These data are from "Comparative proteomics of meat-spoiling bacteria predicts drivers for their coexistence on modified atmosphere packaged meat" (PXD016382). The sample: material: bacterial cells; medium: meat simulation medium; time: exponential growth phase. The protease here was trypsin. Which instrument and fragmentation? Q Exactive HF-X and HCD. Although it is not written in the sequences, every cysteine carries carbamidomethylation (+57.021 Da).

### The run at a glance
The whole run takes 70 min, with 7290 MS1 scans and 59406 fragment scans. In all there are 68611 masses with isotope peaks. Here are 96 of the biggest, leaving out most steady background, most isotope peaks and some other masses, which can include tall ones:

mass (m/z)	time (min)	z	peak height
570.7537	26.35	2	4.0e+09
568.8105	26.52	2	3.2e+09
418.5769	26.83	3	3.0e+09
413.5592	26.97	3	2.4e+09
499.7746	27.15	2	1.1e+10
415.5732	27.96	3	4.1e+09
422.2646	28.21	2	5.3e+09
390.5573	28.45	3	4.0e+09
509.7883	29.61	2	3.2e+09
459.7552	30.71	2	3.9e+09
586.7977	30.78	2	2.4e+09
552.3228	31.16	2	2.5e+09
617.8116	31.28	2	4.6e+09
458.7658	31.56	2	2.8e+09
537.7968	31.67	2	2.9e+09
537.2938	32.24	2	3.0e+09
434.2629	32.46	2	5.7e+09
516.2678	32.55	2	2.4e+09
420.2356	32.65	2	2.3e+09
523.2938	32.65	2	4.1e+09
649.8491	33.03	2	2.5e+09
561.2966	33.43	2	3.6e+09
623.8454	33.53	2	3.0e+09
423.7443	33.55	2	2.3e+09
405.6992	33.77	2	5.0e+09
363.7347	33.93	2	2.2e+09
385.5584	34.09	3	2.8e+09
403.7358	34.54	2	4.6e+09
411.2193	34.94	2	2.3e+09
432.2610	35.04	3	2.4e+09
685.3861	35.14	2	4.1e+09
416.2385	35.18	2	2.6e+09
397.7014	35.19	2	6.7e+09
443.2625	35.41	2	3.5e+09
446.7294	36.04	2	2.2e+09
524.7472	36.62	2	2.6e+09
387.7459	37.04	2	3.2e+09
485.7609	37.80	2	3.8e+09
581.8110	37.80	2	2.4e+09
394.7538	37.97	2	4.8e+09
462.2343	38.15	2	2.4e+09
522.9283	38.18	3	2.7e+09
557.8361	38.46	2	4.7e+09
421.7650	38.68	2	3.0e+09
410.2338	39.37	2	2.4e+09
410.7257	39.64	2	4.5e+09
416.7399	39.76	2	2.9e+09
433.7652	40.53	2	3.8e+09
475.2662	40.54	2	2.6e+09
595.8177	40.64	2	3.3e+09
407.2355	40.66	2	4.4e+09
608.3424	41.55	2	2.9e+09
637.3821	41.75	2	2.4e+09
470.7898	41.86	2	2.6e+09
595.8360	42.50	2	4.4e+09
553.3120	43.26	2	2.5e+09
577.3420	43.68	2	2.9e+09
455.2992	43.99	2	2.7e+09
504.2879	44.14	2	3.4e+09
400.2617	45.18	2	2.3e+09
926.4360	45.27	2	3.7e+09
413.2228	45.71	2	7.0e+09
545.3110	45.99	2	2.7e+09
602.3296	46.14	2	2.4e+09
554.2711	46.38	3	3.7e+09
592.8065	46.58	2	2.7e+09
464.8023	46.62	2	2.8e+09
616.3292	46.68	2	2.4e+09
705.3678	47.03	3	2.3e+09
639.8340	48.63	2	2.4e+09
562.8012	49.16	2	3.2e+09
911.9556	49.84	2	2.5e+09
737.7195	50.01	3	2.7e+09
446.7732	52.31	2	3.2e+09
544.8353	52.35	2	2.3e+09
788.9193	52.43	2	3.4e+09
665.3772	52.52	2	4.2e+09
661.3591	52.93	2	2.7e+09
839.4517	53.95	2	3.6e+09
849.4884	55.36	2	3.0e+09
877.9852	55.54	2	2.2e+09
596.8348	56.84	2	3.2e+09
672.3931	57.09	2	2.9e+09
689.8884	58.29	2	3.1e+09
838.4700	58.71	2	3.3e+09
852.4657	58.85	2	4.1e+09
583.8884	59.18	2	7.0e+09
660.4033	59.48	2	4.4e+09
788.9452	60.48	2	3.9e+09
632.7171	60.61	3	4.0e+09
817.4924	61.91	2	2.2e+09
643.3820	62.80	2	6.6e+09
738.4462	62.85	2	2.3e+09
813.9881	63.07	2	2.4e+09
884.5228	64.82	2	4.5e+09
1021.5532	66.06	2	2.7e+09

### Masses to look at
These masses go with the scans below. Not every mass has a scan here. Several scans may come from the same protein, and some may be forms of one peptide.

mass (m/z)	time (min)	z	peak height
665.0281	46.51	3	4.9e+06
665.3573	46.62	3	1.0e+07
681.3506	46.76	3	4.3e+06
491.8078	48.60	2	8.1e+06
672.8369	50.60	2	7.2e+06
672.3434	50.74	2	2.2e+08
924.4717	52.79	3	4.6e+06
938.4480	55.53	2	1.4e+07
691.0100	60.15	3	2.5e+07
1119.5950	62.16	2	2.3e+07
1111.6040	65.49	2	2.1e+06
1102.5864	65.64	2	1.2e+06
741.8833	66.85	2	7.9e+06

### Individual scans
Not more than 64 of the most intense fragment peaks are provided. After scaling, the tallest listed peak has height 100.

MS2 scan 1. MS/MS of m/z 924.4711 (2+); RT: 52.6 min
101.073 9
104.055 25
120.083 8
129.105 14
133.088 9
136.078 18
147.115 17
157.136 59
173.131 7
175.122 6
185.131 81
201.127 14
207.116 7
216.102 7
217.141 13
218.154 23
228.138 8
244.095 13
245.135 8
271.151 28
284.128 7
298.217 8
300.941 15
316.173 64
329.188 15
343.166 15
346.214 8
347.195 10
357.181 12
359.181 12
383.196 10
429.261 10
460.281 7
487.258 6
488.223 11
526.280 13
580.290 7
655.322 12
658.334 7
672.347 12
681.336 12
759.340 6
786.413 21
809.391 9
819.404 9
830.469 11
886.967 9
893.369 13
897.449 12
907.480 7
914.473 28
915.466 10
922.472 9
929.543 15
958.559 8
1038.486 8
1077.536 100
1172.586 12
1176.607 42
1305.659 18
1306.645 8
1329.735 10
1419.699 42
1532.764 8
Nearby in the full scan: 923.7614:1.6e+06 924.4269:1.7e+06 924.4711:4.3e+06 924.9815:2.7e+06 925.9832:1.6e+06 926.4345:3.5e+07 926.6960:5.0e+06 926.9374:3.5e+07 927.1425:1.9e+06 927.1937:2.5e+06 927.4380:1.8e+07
Call: ALMINEVYQN[-17.0265]GTALEAK [long shot]
Source protein: Ribonucleoside-diphosphate reductase subunit beta (CNY62_10780, A0A291KHW6), if the peptide is right
Annotated peaks:
101.073 9 immonium Q
104.055 25 immonium M
120.083 8 unknown
129.105 14 y1-H2O
133.088 9 unknown
136.078 18 immonium Y
147.115 17 y1
157.136 59 a2
173.131 7 unknown
175.122 6 unknown
185.131 81 b2
201.127 14 y2-NH3
207.116 7 unknown
216.102 7 internal NE-CO
217.141 13 internal LM-CO
218.154 23 y2
228.138 8 internal IN
244.095 13 internal NE
245.135 8 internal LM
271.151 28 unknown
284.128 7 unknown
298.217 8 unknown
300.941 15 unknown
316.173 64 b3
329.188 15 y3-H2O
343.166 15 internal NEV
346.214 8 unknown
347.195 10 y3
357.181 12 internal INE
359.181 12 internal MIN
383.196 10 unknown
429.261 10 b4
460.281 7 y4
487.258 6 unknown
488.223 11 internal MINE
526.280 13 b5-NH3
580.290 7 y11-NH3++
655.322 12 b6-NH3
658.334 7 unknown
672.347 12 b6
681.336 12 unknown
759.340 6 unknown
786.413 21 y8
809.391 9 unknown
819.404 9 unknown
830.469 11 unknown
886.967 9 unknown
893.369 13 unknown
897.449 12 y9-NH3
907.480 7 unknown
914.473 28 y9
915.466 10 prec-H2O++
922.472 9 unknown
929.543 15 unknown
958.559 8 unknown
1038.486 8 unknown
1077.536 100 y10
1172.586 12 unknown
1176.607 42 y11
1305.659 18 y12
1306.645 8 unknown
1329.735 10 unknown
1419.699 42 y13
1532.764 8 y14

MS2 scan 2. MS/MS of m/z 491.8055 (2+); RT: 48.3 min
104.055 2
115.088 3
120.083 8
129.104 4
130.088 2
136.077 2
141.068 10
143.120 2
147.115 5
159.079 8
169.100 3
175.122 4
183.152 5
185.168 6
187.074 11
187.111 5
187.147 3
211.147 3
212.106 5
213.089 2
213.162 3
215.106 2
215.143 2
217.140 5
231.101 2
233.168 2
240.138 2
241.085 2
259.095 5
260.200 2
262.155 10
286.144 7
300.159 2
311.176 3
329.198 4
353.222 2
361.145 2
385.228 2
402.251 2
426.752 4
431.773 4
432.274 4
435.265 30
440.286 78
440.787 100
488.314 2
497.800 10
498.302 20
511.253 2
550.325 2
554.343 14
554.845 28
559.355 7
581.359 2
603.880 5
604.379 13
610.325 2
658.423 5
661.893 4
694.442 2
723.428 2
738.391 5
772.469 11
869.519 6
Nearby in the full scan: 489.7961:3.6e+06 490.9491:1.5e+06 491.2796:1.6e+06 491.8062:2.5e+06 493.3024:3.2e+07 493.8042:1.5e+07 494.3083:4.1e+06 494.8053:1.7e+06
Call: LPNVAEVIK [near certain]
Source protein: Ribonucleoside-diphosphate reductase subunit beta (CNY62_10780, A0A291KHW6)
Annotated peaks:
104.055 2 unknown
115.088 3 unknown
120.083 8 unknown
129.104 4 y1-H2O
130.088 2 y1-NH3
136.077 2 unknown
141.068 10 unknown
143.120 2 unknown
147.115 5 y1
159.079 8 unknown
169.100 3 unknown
175.122 4 unknown
183.152 5 a2
185.168 6 unknown
187.074 11 unknown
187.111 5 unknown
187.147 3 unknown
211.147 3 b2
212.106 5 unknown
213.089 2 unknown
213.162 3 unknown
215.106 2 unknown
215.143 2 unknown
217.140 5 unknown
231.101 2 unknown
233.168 2 unknown
240.138 2 unknown
241.085 2 unknown
259.095 5 unknown
260.200 2 y2
262.155 10 unknown
286.144 7 unknown
300.159 2 unknown
311.176 3 unknown
329.198 4 unknown
353.222 2 unknown
361.145 2 unknown
385.228 2 unknown
402.251 2 unknown
426.752 4 y8-NH3++
431.773 4 unknown
432.274 4 unknown
435.265 30 y8++
440.286 78 unknown
440.787 100 unknown
488.314 2 y4
497.800 10 unknown
498.302 20 unknown
511.253 2 unknown
550.325 2 unknown
554.343 14 unknown
554.845 28 unknown
559.355 7 y5
581.359 2 unknown
603.880 5 unknown
604.379 13 unknown
610.325 2 unknown
658.423 5 y6
661.893 4 unknown
694.442 2 unknown
723.428 2 unknown
738.391 5 unknown
772.469 11 y7
869.519 6 y8

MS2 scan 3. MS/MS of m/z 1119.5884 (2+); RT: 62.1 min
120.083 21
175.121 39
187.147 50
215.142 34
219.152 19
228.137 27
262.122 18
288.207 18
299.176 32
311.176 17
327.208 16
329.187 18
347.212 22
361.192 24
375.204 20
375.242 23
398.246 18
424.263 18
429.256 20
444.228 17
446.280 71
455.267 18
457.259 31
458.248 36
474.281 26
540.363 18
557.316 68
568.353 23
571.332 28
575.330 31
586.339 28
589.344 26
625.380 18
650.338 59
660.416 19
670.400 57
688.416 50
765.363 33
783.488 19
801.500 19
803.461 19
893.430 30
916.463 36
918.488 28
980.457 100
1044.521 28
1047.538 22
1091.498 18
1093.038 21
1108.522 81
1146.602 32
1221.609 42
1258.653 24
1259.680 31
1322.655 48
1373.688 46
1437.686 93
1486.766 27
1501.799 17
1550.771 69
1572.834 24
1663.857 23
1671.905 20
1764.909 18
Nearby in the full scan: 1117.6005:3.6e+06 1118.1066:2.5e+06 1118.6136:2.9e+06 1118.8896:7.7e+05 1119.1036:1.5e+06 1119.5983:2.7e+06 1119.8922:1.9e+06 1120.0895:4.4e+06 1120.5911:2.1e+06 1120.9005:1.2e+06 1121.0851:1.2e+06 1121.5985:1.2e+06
Call: VFGGLTLLDTLQSQDGM[+15.9949]ASLR [near certain]
Source protein: Ribonucleoside-diphosphate reductase subunit beta (CNY62_10780, A0A291KHW6)
Annotated peaks:
120.083 21 immonium F
175.121 39 y1
187.147 50 internal LT-CO
215.142 34 internal LT
219.152 19 a2
228.137 27 internal GGL
262.122 18 internal FGG
288.207 18 y2
299.176 32 unknown
311.176 17 internal LQS-H2O
327.208 16 unknown
329.187 18 internal LQS
347.212 22 unknown
361.192 24 b4
375.204 20 unknown
375.242 23 y3
398.246 18 unknown
424.263 18 unknown
429.256 20 y4-NH3
444.228 17 unknown
446.280 71 y4
455.267 18 unknown
457.259 31 unknown
458.248 36 unknown
474.281 26 b5
540.363 18 unknown
557.316 68 b6-H2O
568.353 23 unknown
571.332 28 unknown
575.330 31 b6
586.339 28 y6-CH4SO
589.344 26 unknown
625.380 18 unknown
650.338 59 y6
660.416 19 a7
670.400 57 b7-H2O
688.416 50 b7
765.363 33 y7
783.488 19 b8-H2O
801.500 19 b8
803.461 19 unknown
893.430 30 y8
916.463 36 y9-CH4SO
918.488 28 unknown
980.457 100 y9
1044.521 28 y10-CH4SO
1047.538 22 unknown
1091.498 18 y10-NH3
1093.038 21 unknown
1108.522 81 y10
1146.602 32 unknown
1221.609 42 y11
1258.653 24 y12-CH4SO
1259.680 31 unknown
1322.655 48 y12
1373.688 46 y13-CH4SO
1437.686 93 y13
1486.766 27 y14-CH4SO
1501.799 17 unknown
1550.771 69 y14
1572.834 24 unknown
1663.857 23 y15
1671.905 20 unknown
1764.909 18 y16

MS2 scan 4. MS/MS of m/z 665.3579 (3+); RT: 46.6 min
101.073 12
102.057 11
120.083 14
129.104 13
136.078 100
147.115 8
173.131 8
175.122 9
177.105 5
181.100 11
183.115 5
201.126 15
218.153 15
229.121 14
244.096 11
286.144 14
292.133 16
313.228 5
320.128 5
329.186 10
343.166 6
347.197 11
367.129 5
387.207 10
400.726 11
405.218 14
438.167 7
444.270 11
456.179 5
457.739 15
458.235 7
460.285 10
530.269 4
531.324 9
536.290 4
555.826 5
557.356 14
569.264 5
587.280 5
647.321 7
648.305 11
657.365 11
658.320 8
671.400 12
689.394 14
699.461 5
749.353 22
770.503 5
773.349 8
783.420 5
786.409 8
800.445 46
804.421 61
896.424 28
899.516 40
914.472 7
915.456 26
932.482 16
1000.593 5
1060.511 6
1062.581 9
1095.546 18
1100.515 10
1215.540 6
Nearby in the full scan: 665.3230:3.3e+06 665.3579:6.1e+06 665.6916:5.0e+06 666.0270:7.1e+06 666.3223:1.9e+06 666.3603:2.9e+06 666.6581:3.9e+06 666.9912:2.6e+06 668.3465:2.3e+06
Call: KALMINEVYQN[+0.9840]GTALEAK [near certain]
Source protein: Ribonucleoside-diphosphate reductase subunit beta (CNY62_10780, A0A291KHW6)
Annotated peaks:
101.073 12 immonium Q
102.057 11 immonium E
120.083 14 unknown
129.104 13 y1-H2O
136.078 100 immonium Y
147.115 8 y1
173.131 8 unknown
175.122 9 unknown
177.105 5 unknown
181.100 11 unknown
183.115 5 b2-NH3
201.126 15 y2-NH3
218.153 15 y2
229.121 14 internal EV
244.096 11 internal NE
286.144 14 unknown
292.133 16 internal YQ
313.228 5 b3
320.128 5 unknown
329.186 10 y3-H2O
343.166 6 internal NEV
347.197 11 y3
367.129 5 unknown
387.207 10 unknown
400.726 11 b7++
405.218 14 unknown
438.167 7 unknown
444.270 11 b4
456.179 5 unknown
457.739 15 y9-H2O++
458.235 7 y9-NH3++
460.285 10 y4
530.269 4 unknown
531.324 9 y5
536.290 4 unknown
555.826 5 unknown
557.356 14 b5
569.264 5 unknown
587.280 5 unknown
647.321 7 unknown
648.305 11 unknown
657.365 11 unknown
658.320 8 unknown
671.400 12 b6
689.394 14 y7
699.461 5 unknown
749.353 22 unknown
770.503 5 unknown
773.349 8 unknown
783.420 5 b7-NH3
786.409 8 y8-H2O
800.445 46 b7
804.421 61 y8
896.424 28 unknown
899.516 40 b8
914.472 7 y9-H2O
915.456 26 y9-NH3
932.482 16 y9
1000.593 5 unknown
1060.511 6 unknown
1062.581 9 b9
1095.546 18 y10
1100.515 10 unknown
1215.540 6 unknown

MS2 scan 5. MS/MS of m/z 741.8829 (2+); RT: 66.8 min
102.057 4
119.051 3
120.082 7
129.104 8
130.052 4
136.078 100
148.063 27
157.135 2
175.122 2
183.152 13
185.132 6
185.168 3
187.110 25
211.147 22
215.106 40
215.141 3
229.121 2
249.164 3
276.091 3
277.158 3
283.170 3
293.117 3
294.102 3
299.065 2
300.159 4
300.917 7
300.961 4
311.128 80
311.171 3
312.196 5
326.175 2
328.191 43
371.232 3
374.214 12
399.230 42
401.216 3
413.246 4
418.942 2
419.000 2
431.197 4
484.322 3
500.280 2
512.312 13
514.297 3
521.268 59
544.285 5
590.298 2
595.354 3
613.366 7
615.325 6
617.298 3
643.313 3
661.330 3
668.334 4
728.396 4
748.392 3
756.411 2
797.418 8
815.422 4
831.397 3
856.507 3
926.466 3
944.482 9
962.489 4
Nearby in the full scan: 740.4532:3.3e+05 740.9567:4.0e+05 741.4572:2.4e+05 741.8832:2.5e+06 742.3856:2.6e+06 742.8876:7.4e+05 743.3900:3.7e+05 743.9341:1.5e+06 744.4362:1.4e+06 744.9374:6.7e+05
Call: DVLALTDSFPLYE [near certain]
Source protein: Serine hydroxymethyltransferase (glyA, A0A1D2KDI9)
Annotated peaks:
102.057 4 immonium E
119.051 3 unknown
120.082 7 immonium F
129.104 8 unknown
130.052 4 y1-H2O
136.078 100 immonium Y
148.063 27 y1
157.135 2 internal LA-CO
175.122 2 unknown
183.152 13 internal PL-CO
185.132 6 internal LA
185.168 3 unknown
187.110 25 a2
211.147 22 internal PL
215.106 40 b2
215.141 3 internal LT
229.121 2 unknown
249.164 3 internal LY-CO
276.091 3 unknown
277.158 3 internal LY
283.170 3 unknown
293.117 3 y2-H2O
294.102 3 unknown
299.065 2 unknown
300.159 4 unknown
300.917 7 unknown
300.961 4 unknown
311.128 80 y2
311.171 3 unknown
312.196 5 unknown
326.175 2 unknown
328.191 43 b3
371.232 3 a4
374.214 12 internal PLY
399.230 42 b4
401.216 3 unknown
413.246 4 unknown
418.942 2 unknown
419.000 2 unknown
431.197 4 unknown
484.322 3 a5
500.280 2 unknown
512.312 13 b5
514.297 3 unknown
521.268 59 y4
544.285 5 unknown
590.298 2 unknown
595.354 3 b6-H2O
613.366 7 b6
615.325 6 unknown
617.298 3 unknown
643.313 3 unknown
661.330 3 unknown
668.334 4 y5
728.396 4 b7
748.392 3 unknown
756.411 2 unknown
797.418 8 b8-H2O
815.422 4 b8
831.397 3 unknown
856.507 3 unknown
926.466 3 unknown
944.482 9 b9-H2O
962.489 4 b9

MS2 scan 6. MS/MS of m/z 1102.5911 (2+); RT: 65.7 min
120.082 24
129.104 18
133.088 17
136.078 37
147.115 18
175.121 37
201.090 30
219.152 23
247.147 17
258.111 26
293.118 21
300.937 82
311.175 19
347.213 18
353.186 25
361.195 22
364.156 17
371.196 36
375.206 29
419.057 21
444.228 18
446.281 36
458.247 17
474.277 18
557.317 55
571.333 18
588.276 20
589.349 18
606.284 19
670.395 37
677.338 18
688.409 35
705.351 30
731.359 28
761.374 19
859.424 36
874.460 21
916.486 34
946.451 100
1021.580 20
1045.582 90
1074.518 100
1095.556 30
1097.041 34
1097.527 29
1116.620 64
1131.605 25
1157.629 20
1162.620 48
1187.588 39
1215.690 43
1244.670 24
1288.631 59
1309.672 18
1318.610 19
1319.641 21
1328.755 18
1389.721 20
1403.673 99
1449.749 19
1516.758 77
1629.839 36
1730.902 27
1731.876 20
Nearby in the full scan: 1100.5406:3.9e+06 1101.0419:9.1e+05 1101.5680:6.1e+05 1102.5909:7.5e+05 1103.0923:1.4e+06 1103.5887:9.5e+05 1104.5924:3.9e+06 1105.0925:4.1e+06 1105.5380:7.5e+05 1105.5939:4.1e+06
Compared with scan 3, the neutral mass is about 33.99 Da lighter. Recurring here: scan 3's b4, b5, b7, y1 and y4. Moved by the same mass: that scan's y7 to 731.359, y8 to 859.424, y9 to 946.451, y10 to 1074.518, y11 to 1187.588.
Call: VFGGLTLLDTLQSQD[-18.0106]GMASLR [likely] / VFGGLTLLDTLQSQDGMAS[-18.0106]LR [long shot]
Source protein: Ribonucleoside-diphosphate reductase subunit beta (CNY62_10780, A0A291KHW6)
Annotated peaks, taking the likeliest candidate:
120.082 24 immonium F
129.104 18 unknown
133.088 17 unknown
136.078 37 unknown
147.115 18 unknown
175.121 37 y1
201.090 30 unknown
219.152 23 a2
247.147 17 b2
258.111 26 unknown
293.118 21 unknown
300.937 82 unknown
311.175 19 unknown
347.213 18 unknown
353.186 25 unknown
361.195 22 b4
364.156 17 unknown
371.196 36 unknown
375.206 29 internal FGGL
419.057 21 unknown
444.228 18 unknown
446.281 36 y4
458.247 17 unknown
474.277 18 b5
557.317 55 b6-H2O
571.333 18 unknown
588.276 20 unknown
589.349 18 unknown
606.284 19 unknown
670.395 37 b7-H2O
677.338 18 unknown
688.409 35 b7
705.351 30 unknown
731.359 28 y7
761.374 19 unknown
859.424 36 y8
874.460 21 unknown
916.486 34 unknown
946.451 100 y9
1021.580 20 unknown
1045.582 90 unknown
1074.518 100 y10
1095.556 30 unknown
1097.041 34 unknown
1097.527 29 unknown
1116.620 64 unknown
1131.605 25 unknown
1157.629 20 unknown
1162.620 48 unknown
1187.588 39 y11
1215.690 43 unknown
1244.670 24 unknown
1288.631 59 y12
1309.672 18 unknown
1318.610 19 unknown
1319.641 21 unknown
1328.755 18 unknown
1389.721 20 unknown
1403.673 99 y13
1449.749 19 unknown
1516.758 77 y14
1629.839 36 y15
1730.902 27 y16
1731.876 20 unknown

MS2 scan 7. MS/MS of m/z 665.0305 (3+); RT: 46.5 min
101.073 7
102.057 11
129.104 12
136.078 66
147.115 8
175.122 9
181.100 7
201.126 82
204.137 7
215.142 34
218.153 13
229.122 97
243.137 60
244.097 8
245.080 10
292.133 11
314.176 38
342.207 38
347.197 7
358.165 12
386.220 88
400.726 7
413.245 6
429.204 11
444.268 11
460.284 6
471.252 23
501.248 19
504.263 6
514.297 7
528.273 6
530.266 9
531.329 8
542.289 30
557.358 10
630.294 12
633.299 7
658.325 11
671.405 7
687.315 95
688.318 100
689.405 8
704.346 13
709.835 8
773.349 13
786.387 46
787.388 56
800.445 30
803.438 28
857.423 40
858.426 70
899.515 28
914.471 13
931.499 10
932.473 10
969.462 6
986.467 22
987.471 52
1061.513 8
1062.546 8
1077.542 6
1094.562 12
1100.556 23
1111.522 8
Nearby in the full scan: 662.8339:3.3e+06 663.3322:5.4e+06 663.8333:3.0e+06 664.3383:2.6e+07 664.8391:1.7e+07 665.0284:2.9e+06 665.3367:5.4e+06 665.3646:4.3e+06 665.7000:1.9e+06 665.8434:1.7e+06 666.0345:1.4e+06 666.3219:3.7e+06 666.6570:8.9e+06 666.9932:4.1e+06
Relative to scan 4, this peptide measures about 0.98 Da lighter. Recurring here: scan 4's b6, b7, b7++, b8, y1, y2, y3 and y4. Shifted by that mass: scan 4's y8 to 803.438, y9 to 931.499, y10 to 1094.562.
Call: KALMINEVYQNGTALEAK [near certain]
Source protein: Ribonucleoside-diphosphate reductase subunit beta (CNY62_10780, A0A291KHW6)
Annotated peaks:
101.073 7 immonium Q
102.057 11 immonium E
129.104 12 y1-H2O
136.078 66 immonium Y
147.115 8 y1
175.122 9 unknown
181.100 7 unknown
201.126 82 y2-NH3
204.137 7 unknown
215.142 34 unknown
218.153 13 y2
229.122 97 unknown
243.137 60 unknown
244.097 8 unknown
245.080 10 unknown
292.133 11 unknown
314.176 38 internal ALE
342.207 38 unknown
347.197 7 y3
358.165 12 unknown
386.220 88 unknown
400.726 7 b7++
413.245 6 unknown
429.204 11 unknown
444.268 11 b4
460.284 6 y4
471.252 23 unknown
501.248 19 unknown
504.263 6 unknown
514.297 7 y5-NH3
528.273 6 unknown
530.266 9 unknown
531.329 8 unknown
542.289 30 unknown
557.358 10 b5
630.294 12 unknown
633.299 7 unknown
658.325 11 unknown
671.405 7 b6
687.315 95 unknown
688.318 100 unknown
689.405 8 unknown
704.346 13 unknown
709.835 8 unknown
773.349 13 unknown
786.387 46 unknown
787.388 56 unknown
800.445 30 b7
803.438 28 y8
857.423 40 unknown
858.426 70 unknown
899.515 28 b8
914.471 13 y9-NH3
931.499 10 y9
932.473 10 unknown
969.462 6 unknown
986.467 22 unknown
987.471 52 unknown
1061.513 8 unknown
1062.546 8 unknown
1077.542 6 y10-NH3
1094.562 12 y10
1100.556 23 unknown
1111.522 8 unknown
Further peaks fit a co-eluting peptide: DILEAVGEDPNR, 2+, precursor 664.34. Ions: y1 at 175.122; b2 at 229.122; b3 at 342.207; y3 at 386.220; b4 at 471.252; y4 at 501.248; b5 at 542.289; y5 at 630.294; y6 at 687.315; y7 at 786.387; y8 at 857.423; y9 at 986.467

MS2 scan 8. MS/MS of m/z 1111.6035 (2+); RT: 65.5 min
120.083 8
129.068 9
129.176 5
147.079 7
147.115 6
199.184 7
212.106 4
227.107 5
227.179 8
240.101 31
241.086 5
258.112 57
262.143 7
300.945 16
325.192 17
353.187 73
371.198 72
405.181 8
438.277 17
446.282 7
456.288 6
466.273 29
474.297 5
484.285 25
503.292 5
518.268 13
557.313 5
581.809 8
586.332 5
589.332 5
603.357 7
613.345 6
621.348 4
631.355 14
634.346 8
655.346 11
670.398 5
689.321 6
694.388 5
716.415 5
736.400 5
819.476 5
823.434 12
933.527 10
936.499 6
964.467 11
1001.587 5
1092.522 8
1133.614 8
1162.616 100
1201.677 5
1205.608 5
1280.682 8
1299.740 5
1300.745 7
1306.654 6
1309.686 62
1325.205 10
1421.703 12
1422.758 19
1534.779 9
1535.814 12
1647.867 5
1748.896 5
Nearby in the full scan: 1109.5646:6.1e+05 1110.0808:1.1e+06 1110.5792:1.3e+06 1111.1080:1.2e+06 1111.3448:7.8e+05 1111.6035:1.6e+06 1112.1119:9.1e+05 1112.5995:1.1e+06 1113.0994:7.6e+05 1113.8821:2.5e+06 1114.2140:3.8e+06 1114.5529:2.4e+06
Against scan 3, the neutral mass is about 15.97 Da lighter. Shared peaks include scan 3's y4. Shifted by that mass: scan 3's y9 to 964.467, y13 to 1421.703, y14 to 1534.779, y15 to 1647.867.
Call: VFGGLTLLDTLQSQDGMASLR [very likely]
Source protein: Ribonucleoside-diphosphate reductase subunit beta (CNY62_10780, A0A291KHW6)
Annotated peaks:
120.083 8 immonium F
129.068 9 unknown
129.176 5 unknown
147.079 7 unknown
147.115 6 unknown
199.184 7 unknown
212.106 4 unknown
227.107 5 unknown
227.179 8 unknown
240.101 31 unknown
241.086 5 unknown
258.112 57 unknown
262.143 7 unknown
300.945 16 unknown
325.192 17 unknown
353.187 73 unknown
371.198 72 unknown
405.181 8 unknown
438.277 17 unknown
446.282 7 y4
456.288 6 unknown
466.273 29 unknown
474.297 5 unknown
484.285 25 unknown
503.292 5 unknown
518.268 13 unknown
557.313 5 b6-H2O
581.809 8 unknown
586.332 5 unknown
589.332 5 unknown
603.357 7 unknown
613.345 6 unknown
621.348 4 unknown
631.355 14 unknown
634.346 8 y6
655.346 11 unknown
670.398 5 b7-H2O
689.321 6 unknown
694.388 5 unknown
716.415 5 unknown
736.400 5 unknown
819.476 5 unknown
823.434 12 unknown
933.527 10 unknown
936.499 6 unknown
964.467 11 y9
1001.587 5 unknown
1092.522 8 y10
1133.614 8 unknown
1162.616 100 unknown
1201.677 5 unknown
1205.608 5 y11
1280.682 8 unknown
1299.740 5 unknown
1300.745 7 unknown
1306.654 6 y12
1309.686 62 unknown
1325.205 10 unknown
1421.703 12 y13
1422.758 19 unknown
1534.779 9 y14
1535.814 12 unknown
1647.867 5 y15
1748.896 5 y16

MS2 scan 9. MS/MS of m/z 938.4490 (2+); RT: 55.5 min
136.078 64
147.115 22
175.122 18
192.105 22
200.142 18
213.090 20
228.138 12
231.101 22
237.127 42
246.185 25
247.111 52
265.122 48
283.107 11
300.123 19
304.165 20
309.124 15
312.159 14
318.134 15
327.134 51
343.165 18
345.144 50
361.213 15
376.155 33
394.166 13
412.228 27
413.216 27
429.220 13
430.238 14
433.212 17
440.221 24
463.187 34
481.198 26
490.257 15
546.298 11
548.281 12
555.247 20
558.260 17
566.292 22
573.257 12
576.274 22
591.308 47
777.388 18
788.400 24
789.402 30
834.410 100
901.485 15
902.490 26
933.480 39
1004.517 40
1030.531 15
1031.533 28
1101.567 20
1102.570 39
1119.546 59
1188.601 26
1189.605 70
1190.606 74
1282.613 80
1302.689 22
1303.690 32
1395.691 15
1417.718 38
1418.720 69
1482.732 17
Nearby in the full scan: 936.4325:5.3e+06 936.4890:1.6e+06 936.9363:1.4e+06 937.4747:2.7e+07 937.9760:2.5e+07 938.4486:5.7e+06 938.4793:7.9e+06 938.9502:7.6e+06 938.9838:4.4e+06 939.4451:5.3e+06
Call: YTESLYDAVGWTEDVK [near certain]
Source protein: Ribonucleoside-diphosphate reductase subunit beta (CNY62_10780, A0A291KHW6)
Annotated peaks:
136.078 64 immonium Y
147.115 22 y1
175.122 18 unknown
192.105 22 unknown
200.142 18 unknown
213.090 20 internal TE-H2O
228.138 12 internal AVG
231.101 22 internal TE
237.127 42 a2
246.185 25 y2
247.111 52 b2-H2O
265.122 48 b2
283.107 11 unknown
300.123 19 internal TES-H2O
304.165 20 unknown
309.124 15 unknown
312.159 14 unknown
318.134 15 internal TES
327.134 51 unknown
343.165 18 internal DAVG
345.144 50 unknown
361.213 15 y3
376.155 33 b3-H2O
394.166 13 b3
412.228 27 unknown
413.216 27 unknown
429.220 13 unknown
430.238 14 unknown
433.212 17 unknown
440.221 24 unknown
463.187 34 b4-H2O
481.198 26 b4
490.257 15 y4
546.298 11 unknown
548.281 12 unknown
555.247 20 unknown
558.260 17 unknown
566.292 22 unknown
573.257 12 unknown
576.274 22 b5-H2O
591.308 47 y5
777.388 18 y6
788.400 24 unknown
789.402 30 unknown
834.410 100 y7
901.485 15 unknown
902.490 26 unknown
933.480 39 y8
1004.517 40 y9
1030.531 15 unknown
1031.533 28 unknown
1101.567 20 unknown
1102.570 39 unknown
1119.546 59 y10
1188.601 26 unknown
1189.605 70 unknown
1190.606 74 unknown
1282.613 80 y11
1302.689 22 unknown
1303.690 32 unknown
1395.691 15 y12
1417.718 38 unknown
1418.720 69 unknown
1482.732 17 y13

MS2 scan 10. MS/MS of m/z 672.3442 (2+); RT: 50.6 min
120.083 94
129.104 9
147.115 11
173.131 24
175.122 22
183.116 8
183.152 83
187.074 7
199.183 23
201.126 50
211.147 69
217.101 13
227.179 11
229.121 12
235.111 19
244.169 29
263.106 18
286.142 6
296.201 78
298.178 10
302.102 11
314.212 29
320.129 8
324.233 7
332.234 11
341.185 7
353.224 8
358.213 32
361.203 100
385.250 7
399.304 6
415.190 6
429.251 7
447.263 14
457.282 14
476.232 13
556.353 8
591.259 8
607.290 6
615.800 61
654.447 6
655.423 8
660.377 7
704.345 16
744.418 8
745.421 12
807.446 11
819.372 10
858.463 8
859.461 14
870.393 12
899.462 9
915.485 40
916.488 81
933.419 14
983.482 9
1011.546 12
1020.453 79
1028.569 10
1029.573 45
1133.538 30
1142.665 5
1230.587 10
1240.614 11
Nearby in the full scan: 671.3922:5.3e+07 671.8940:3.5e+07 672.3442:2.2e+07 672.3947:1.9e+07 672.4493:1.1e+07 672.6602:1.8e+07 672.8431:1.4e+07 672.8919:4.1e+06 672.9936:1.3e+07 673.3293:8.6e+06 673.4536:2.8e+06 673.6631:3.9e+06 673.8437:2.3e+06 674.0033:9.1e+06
Call: IPISNDLDDWR [near certain]
Source protein: Ribonucleoside-diphosphate reductase subunit beta (CNY62_10780, A0A291KHW6)
Annotated peaks:
120.083 94 unknown
129.104 9 unknown
147.115 11 unknown
173.131 24 unknown
175.122 22 y1
183.116 8 unknown
183.152 83 a2
187.074 7 unknown
199.183 23 unknown
201.126 50 unknown
211.147 69 b2
217.101 13 unknown
227.179 11 unknown
229.121 12 unknown
235.111 19 unknown
244.169 29 unknown
263.106 18 unknown
286.142 6 unknown
296.201 78 unknown
298.178 10 internal PIS
302.102 11 unknown
314.212 29 unknown
320.129 8 unknown
324.233 7 b3
332.234 11 unknown
341.185 7 unknown
353.224 8 unknown
358.213 32 unknown
361.203 100 y2
385.250 7 unknown
399.304 6 unknown
415.190 6 unknown
429.251 7 unknown
447.263 14 unknown
457.282 14 unknown
476.232 13 y3
556.353 8 unknown
591.259 8 y4
607.290 6 y10-NH3++
615.800 61 y10++
654.447 6 unknown
655.423 8 unknown
660.377 7 unknown
704.345 16 y5
744.418 8 unknown
745.421 12 unknown
807.446 11 unknown
819.372 10 y6
858.463 8 unknown
859.461 14 unknown
870.393 12 unknown
899.462 9 unknown
915.485 40 unknown
916.488 81 unknown
933.419 14 y7
983.482 9 b9
1011.546 12 unknown
1020.453 79 y8
1028.569 10 unknown
1029.573 45 unknown
1133.538 30 y9
1142.665 5 unknown
1230.587 10 y10
1240.614 11 unknown
Further peaks fit a co-eluting peptide: LSIIGNGMVVNPK, 2+, precursor 671.39. Ions: y1 at 147.115; b2 at 201.126; y2 at 244.169; b3 at 314.212; y3 at 358.213; y4 at 457.282; y5 at 556.353; y7 at 744.418; y8 at 858.463; y9 at 915.485; y10 at 1028.569

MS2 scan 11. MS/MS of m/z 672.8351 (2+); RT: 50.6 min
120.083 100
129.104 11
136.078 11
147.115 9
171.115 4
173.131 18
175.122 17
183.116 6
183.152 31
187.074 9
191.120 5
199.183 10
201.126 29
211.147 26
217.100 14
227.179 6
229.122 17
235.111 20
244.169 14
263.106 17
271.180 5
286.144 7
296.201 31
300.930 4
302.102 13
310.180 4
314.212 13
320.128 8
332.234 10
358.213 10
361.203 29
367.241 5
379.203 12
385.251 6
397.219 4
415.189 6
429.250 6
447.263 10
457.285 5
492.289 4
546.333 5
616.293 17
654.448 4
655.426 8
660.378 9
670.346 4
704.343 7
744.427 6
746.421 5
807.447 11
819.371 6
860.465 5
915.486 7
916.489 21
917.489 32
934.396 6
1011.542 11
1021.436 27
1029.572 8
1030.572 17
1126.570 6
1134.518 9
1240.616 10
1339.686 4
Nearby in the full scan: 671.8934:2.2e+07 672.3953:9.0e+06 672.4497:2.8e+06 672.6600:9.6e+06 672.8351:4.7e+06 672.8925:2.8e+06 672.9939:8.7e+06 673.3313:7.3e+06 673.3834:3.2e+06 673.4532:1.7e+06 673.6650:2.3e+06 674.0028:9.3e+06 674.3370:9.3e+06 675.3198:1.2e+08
Relative to scan 10, this peptide measures about 0.98 Da heavier. Recurring here: scan 10's b2, y1, y2, y5 and y6. Moved by the same mass, divided by the ion's charge: scan 10's y7 to 934.396, y8 to 1021.436, y9 to 1134.518, y10++ to 616.293.
Call: IPISN[+0.9840]DLDDWR [near certain]
Source protein: Ribonucleoside-diphosphate reductase subunit beta (CNY62_10780, A0A291KHW6)
Annotated peaks:
120.083 100 unknown
129.104 11 unknown
136.078 11 unknown
147.115 9 unknown
171.115 4 unknown
173.131 18 unknown
175.122 17 y1
183.116 6 unknown
183.152 31 a2
187.074 9 unknown
191.120 5 unknown
199.183 10 unknown
201.126 29 unknown
211.147 26 b2
217.100 14 unknown
227.179 6 unknown
229.122 17 unknown
235.111 20 unknown
244.169 14 unknown
263.106 17 unknown
271.180 5 unknown
286.144 7 unknown
296.201 31 unknown
300.930 4 unknown
302.102 13 unknown
310.180 4 unknown
314.212 13 unknown
320.128 8 unknown
332.234 10 unknown
358.213 10 unknown
361.203 29 y2
367.241 5 unknown
379.203 12 unknown
385.251 6 unknown
397.219 4 unknown
415.189 6 unknown
429.250 6 unknown
447.263 10 unknown
457.285 5 unknown
492.289 4 unknown
546.333 5 unknown
616.293 17 y10++
654.448 4 unknown
655.426 8 unknown
660.378 9 unknown
670.346 4 unknown
704.343 7 y5
744.427 6 unknown
746.421 5 unknown
807.447 11 unknown
819.371 6 y6
860.465 5 unknown
915.486 7 unknown
916.489 21 unknown
917.489 32 unknown
934.396 6 y7
1011.542 11 unknown
1021.436 27 y8
1029.572 8 unknown
1030.572 17 unknown
1126.570 6 unknown
1134.518 9 y9
1240.616 10 unknown
1339.686 4 unknown

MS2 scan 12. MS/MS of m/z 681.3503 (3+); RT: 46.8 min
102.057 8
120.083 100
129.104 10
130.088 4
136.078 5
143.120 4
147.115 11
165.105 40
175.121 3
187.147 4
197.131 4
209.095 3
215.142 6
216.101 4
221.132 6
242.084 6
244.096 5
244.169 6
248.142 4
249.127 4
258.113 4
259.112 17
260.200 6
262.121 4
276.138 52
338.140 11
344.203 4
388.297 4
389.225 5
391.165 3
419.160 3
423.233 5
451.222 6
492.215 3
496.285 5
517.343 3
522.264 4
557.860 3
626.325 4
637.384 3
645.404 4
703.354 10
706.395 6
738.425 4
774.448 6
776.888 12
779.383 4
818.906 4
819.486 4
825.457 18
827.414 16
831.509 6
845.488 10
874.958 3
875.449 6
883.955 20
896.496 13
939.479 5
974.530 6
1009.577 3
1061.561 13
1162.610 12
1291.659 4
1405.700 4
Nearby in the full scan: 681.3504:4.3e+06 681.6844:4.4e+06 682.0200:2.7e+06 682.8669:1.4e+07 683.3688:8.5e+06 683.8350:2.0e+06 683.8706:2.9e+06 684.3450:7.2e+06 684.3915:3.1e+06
Call: FQLTFNETSEAEQEKLK [near certain]
Source protein: Ribonucleoside-diphosphate reductase subunit beta (CNY62_10780, A0A291KHW6)
Annotated peaks:
102.057 8 immonium E
120.083 100 immonium F
129.104 10 y1-H2O
130.088 4 y1-NH3
136.078 5 unknown
143.120 4 unknown
147.115 11 y1
165.105 40 unknown
175.121 3 unknown
187.147 4 internal LT-CO
197.131 4 internal LT-H2O
209.095 3 unknown
215.142 6 internal LT
216.101 4 internal NE-CO
221.132 6 internal TF-CO
242.084 6 unknown
244.096 5 internal NE
244.169 6 unknown
248.142 4 a2
249.127 4 internal TF
258.113 4 internal EQ
259.112 17 b2-NH3
260.200 6 y2
262.121 4 internal FN
276.138 52 b2
338.140 11 unknown
344.203 4 unknown
388.297 4 y3
389.225 5 b3
391.165 3 internal FNE
419.160 3 unknown
423.233 5 unknown
451.222 6 unknown
492.215 3 internal TFNE
496.285 5 unknown
517.343 3 y4
522.264 4 unknown
557.860 3 unknown
626.325 4 unknown
637.384 3 unknown
645.404 4 y5
703.354 10 y12++
706.395 6 unknown
738.425 4 unknown
774.448 6 y6
776.888 12 y13++
779.383 4 unknown
818.906 4 y14-NH3++
819.486 4 unknown
825.457 18 unknown
827.414 16 y14++
831.509 6 unknown
845.488 10 y7
874.958 3 y15-H2O++
875.449 6 y15-NH3++
883.955 20 y15++
896.496 13 unknown
939.479 5 unknown
974.530 6 y8
1009.577 3 unknown
1061.561 13 y9
1162.610 12 y10
1291.659 4 y11
1405.700 4 y12

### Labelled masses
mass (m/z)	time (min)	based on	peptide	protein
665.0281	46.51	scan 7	KALMINEVYQNGTALEAK	Ribonucleoside-diphosphate reductase subunit beta (A0A291KHW6)
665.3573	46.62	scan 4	KALMINEVYQN[+0.9840]GTALEAK	Ribonucleoside-diphosphate reductase subunit beta (A0A291KHW6)
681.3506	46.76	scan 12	FQLTFNETSEAEQEKLK	Ribonucleoside-diphosphate reductase subunit beta (A0A291KHW6)
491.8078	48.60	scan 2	LPNVAEVIK	Ribonucleoside-diphosphate reductase subunit beta (A0A291KHW6)
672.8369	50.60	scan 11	IPISN[+0.9840]DLDDWR	Ribonucleoside-diphosphate reductase subunit beta (A0A291KHW6)
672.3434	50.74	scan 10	IPISNDLDDWR	Ribonucleoside-diphosphate reductase subunit beta (A0A291KHW6)
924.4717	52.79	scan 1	ALMINEVYQN[-17.0265]GTALEAK (only a guess)	Ribonucleoside-diphosphate reductase subunit beta (A0A291KHW6), if the peptide is right
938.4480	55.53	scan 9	YTESLYDAVGWTEDVK	Ribonucleoside-diphosphate reductase subunit beta (A0A291KHW6)
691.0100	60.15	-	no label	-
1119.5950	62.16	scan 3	VFGGLTLLDTLQSQDGM[+15.9949]ASLR	Ribonucleoside-diphosphate reductase subunit beta (A0A291KHW6)
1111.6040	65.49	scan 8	VFGGLTLLDTLQSQDGMASLR	Ribonucleoside-diphosphate reductase subunit beta (A0A291KHW6)
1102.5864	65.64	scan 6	VFGGLTLLDTLQSQD[-18.0106]GMASLR (site uncertain)	Ribonucleoside-diphosphate reductase subunit beta (A0A291KHW6)
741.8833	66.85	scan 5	DVLALTDSFPLYE	glyA

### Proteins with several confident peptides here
- Scans 2, 3, 4, 6, 7, 8, 9, 10, 11 and 12: 6 peptides of Ribonucleoside-diphosphate reductase subunit beta (CNY62_10780, A0A291KHW6). These scans cover residues 65-75, 88-108, 163-180, 207-215, 232-248 and 265-280 of its 347 residues. Scan 1 may belong here too.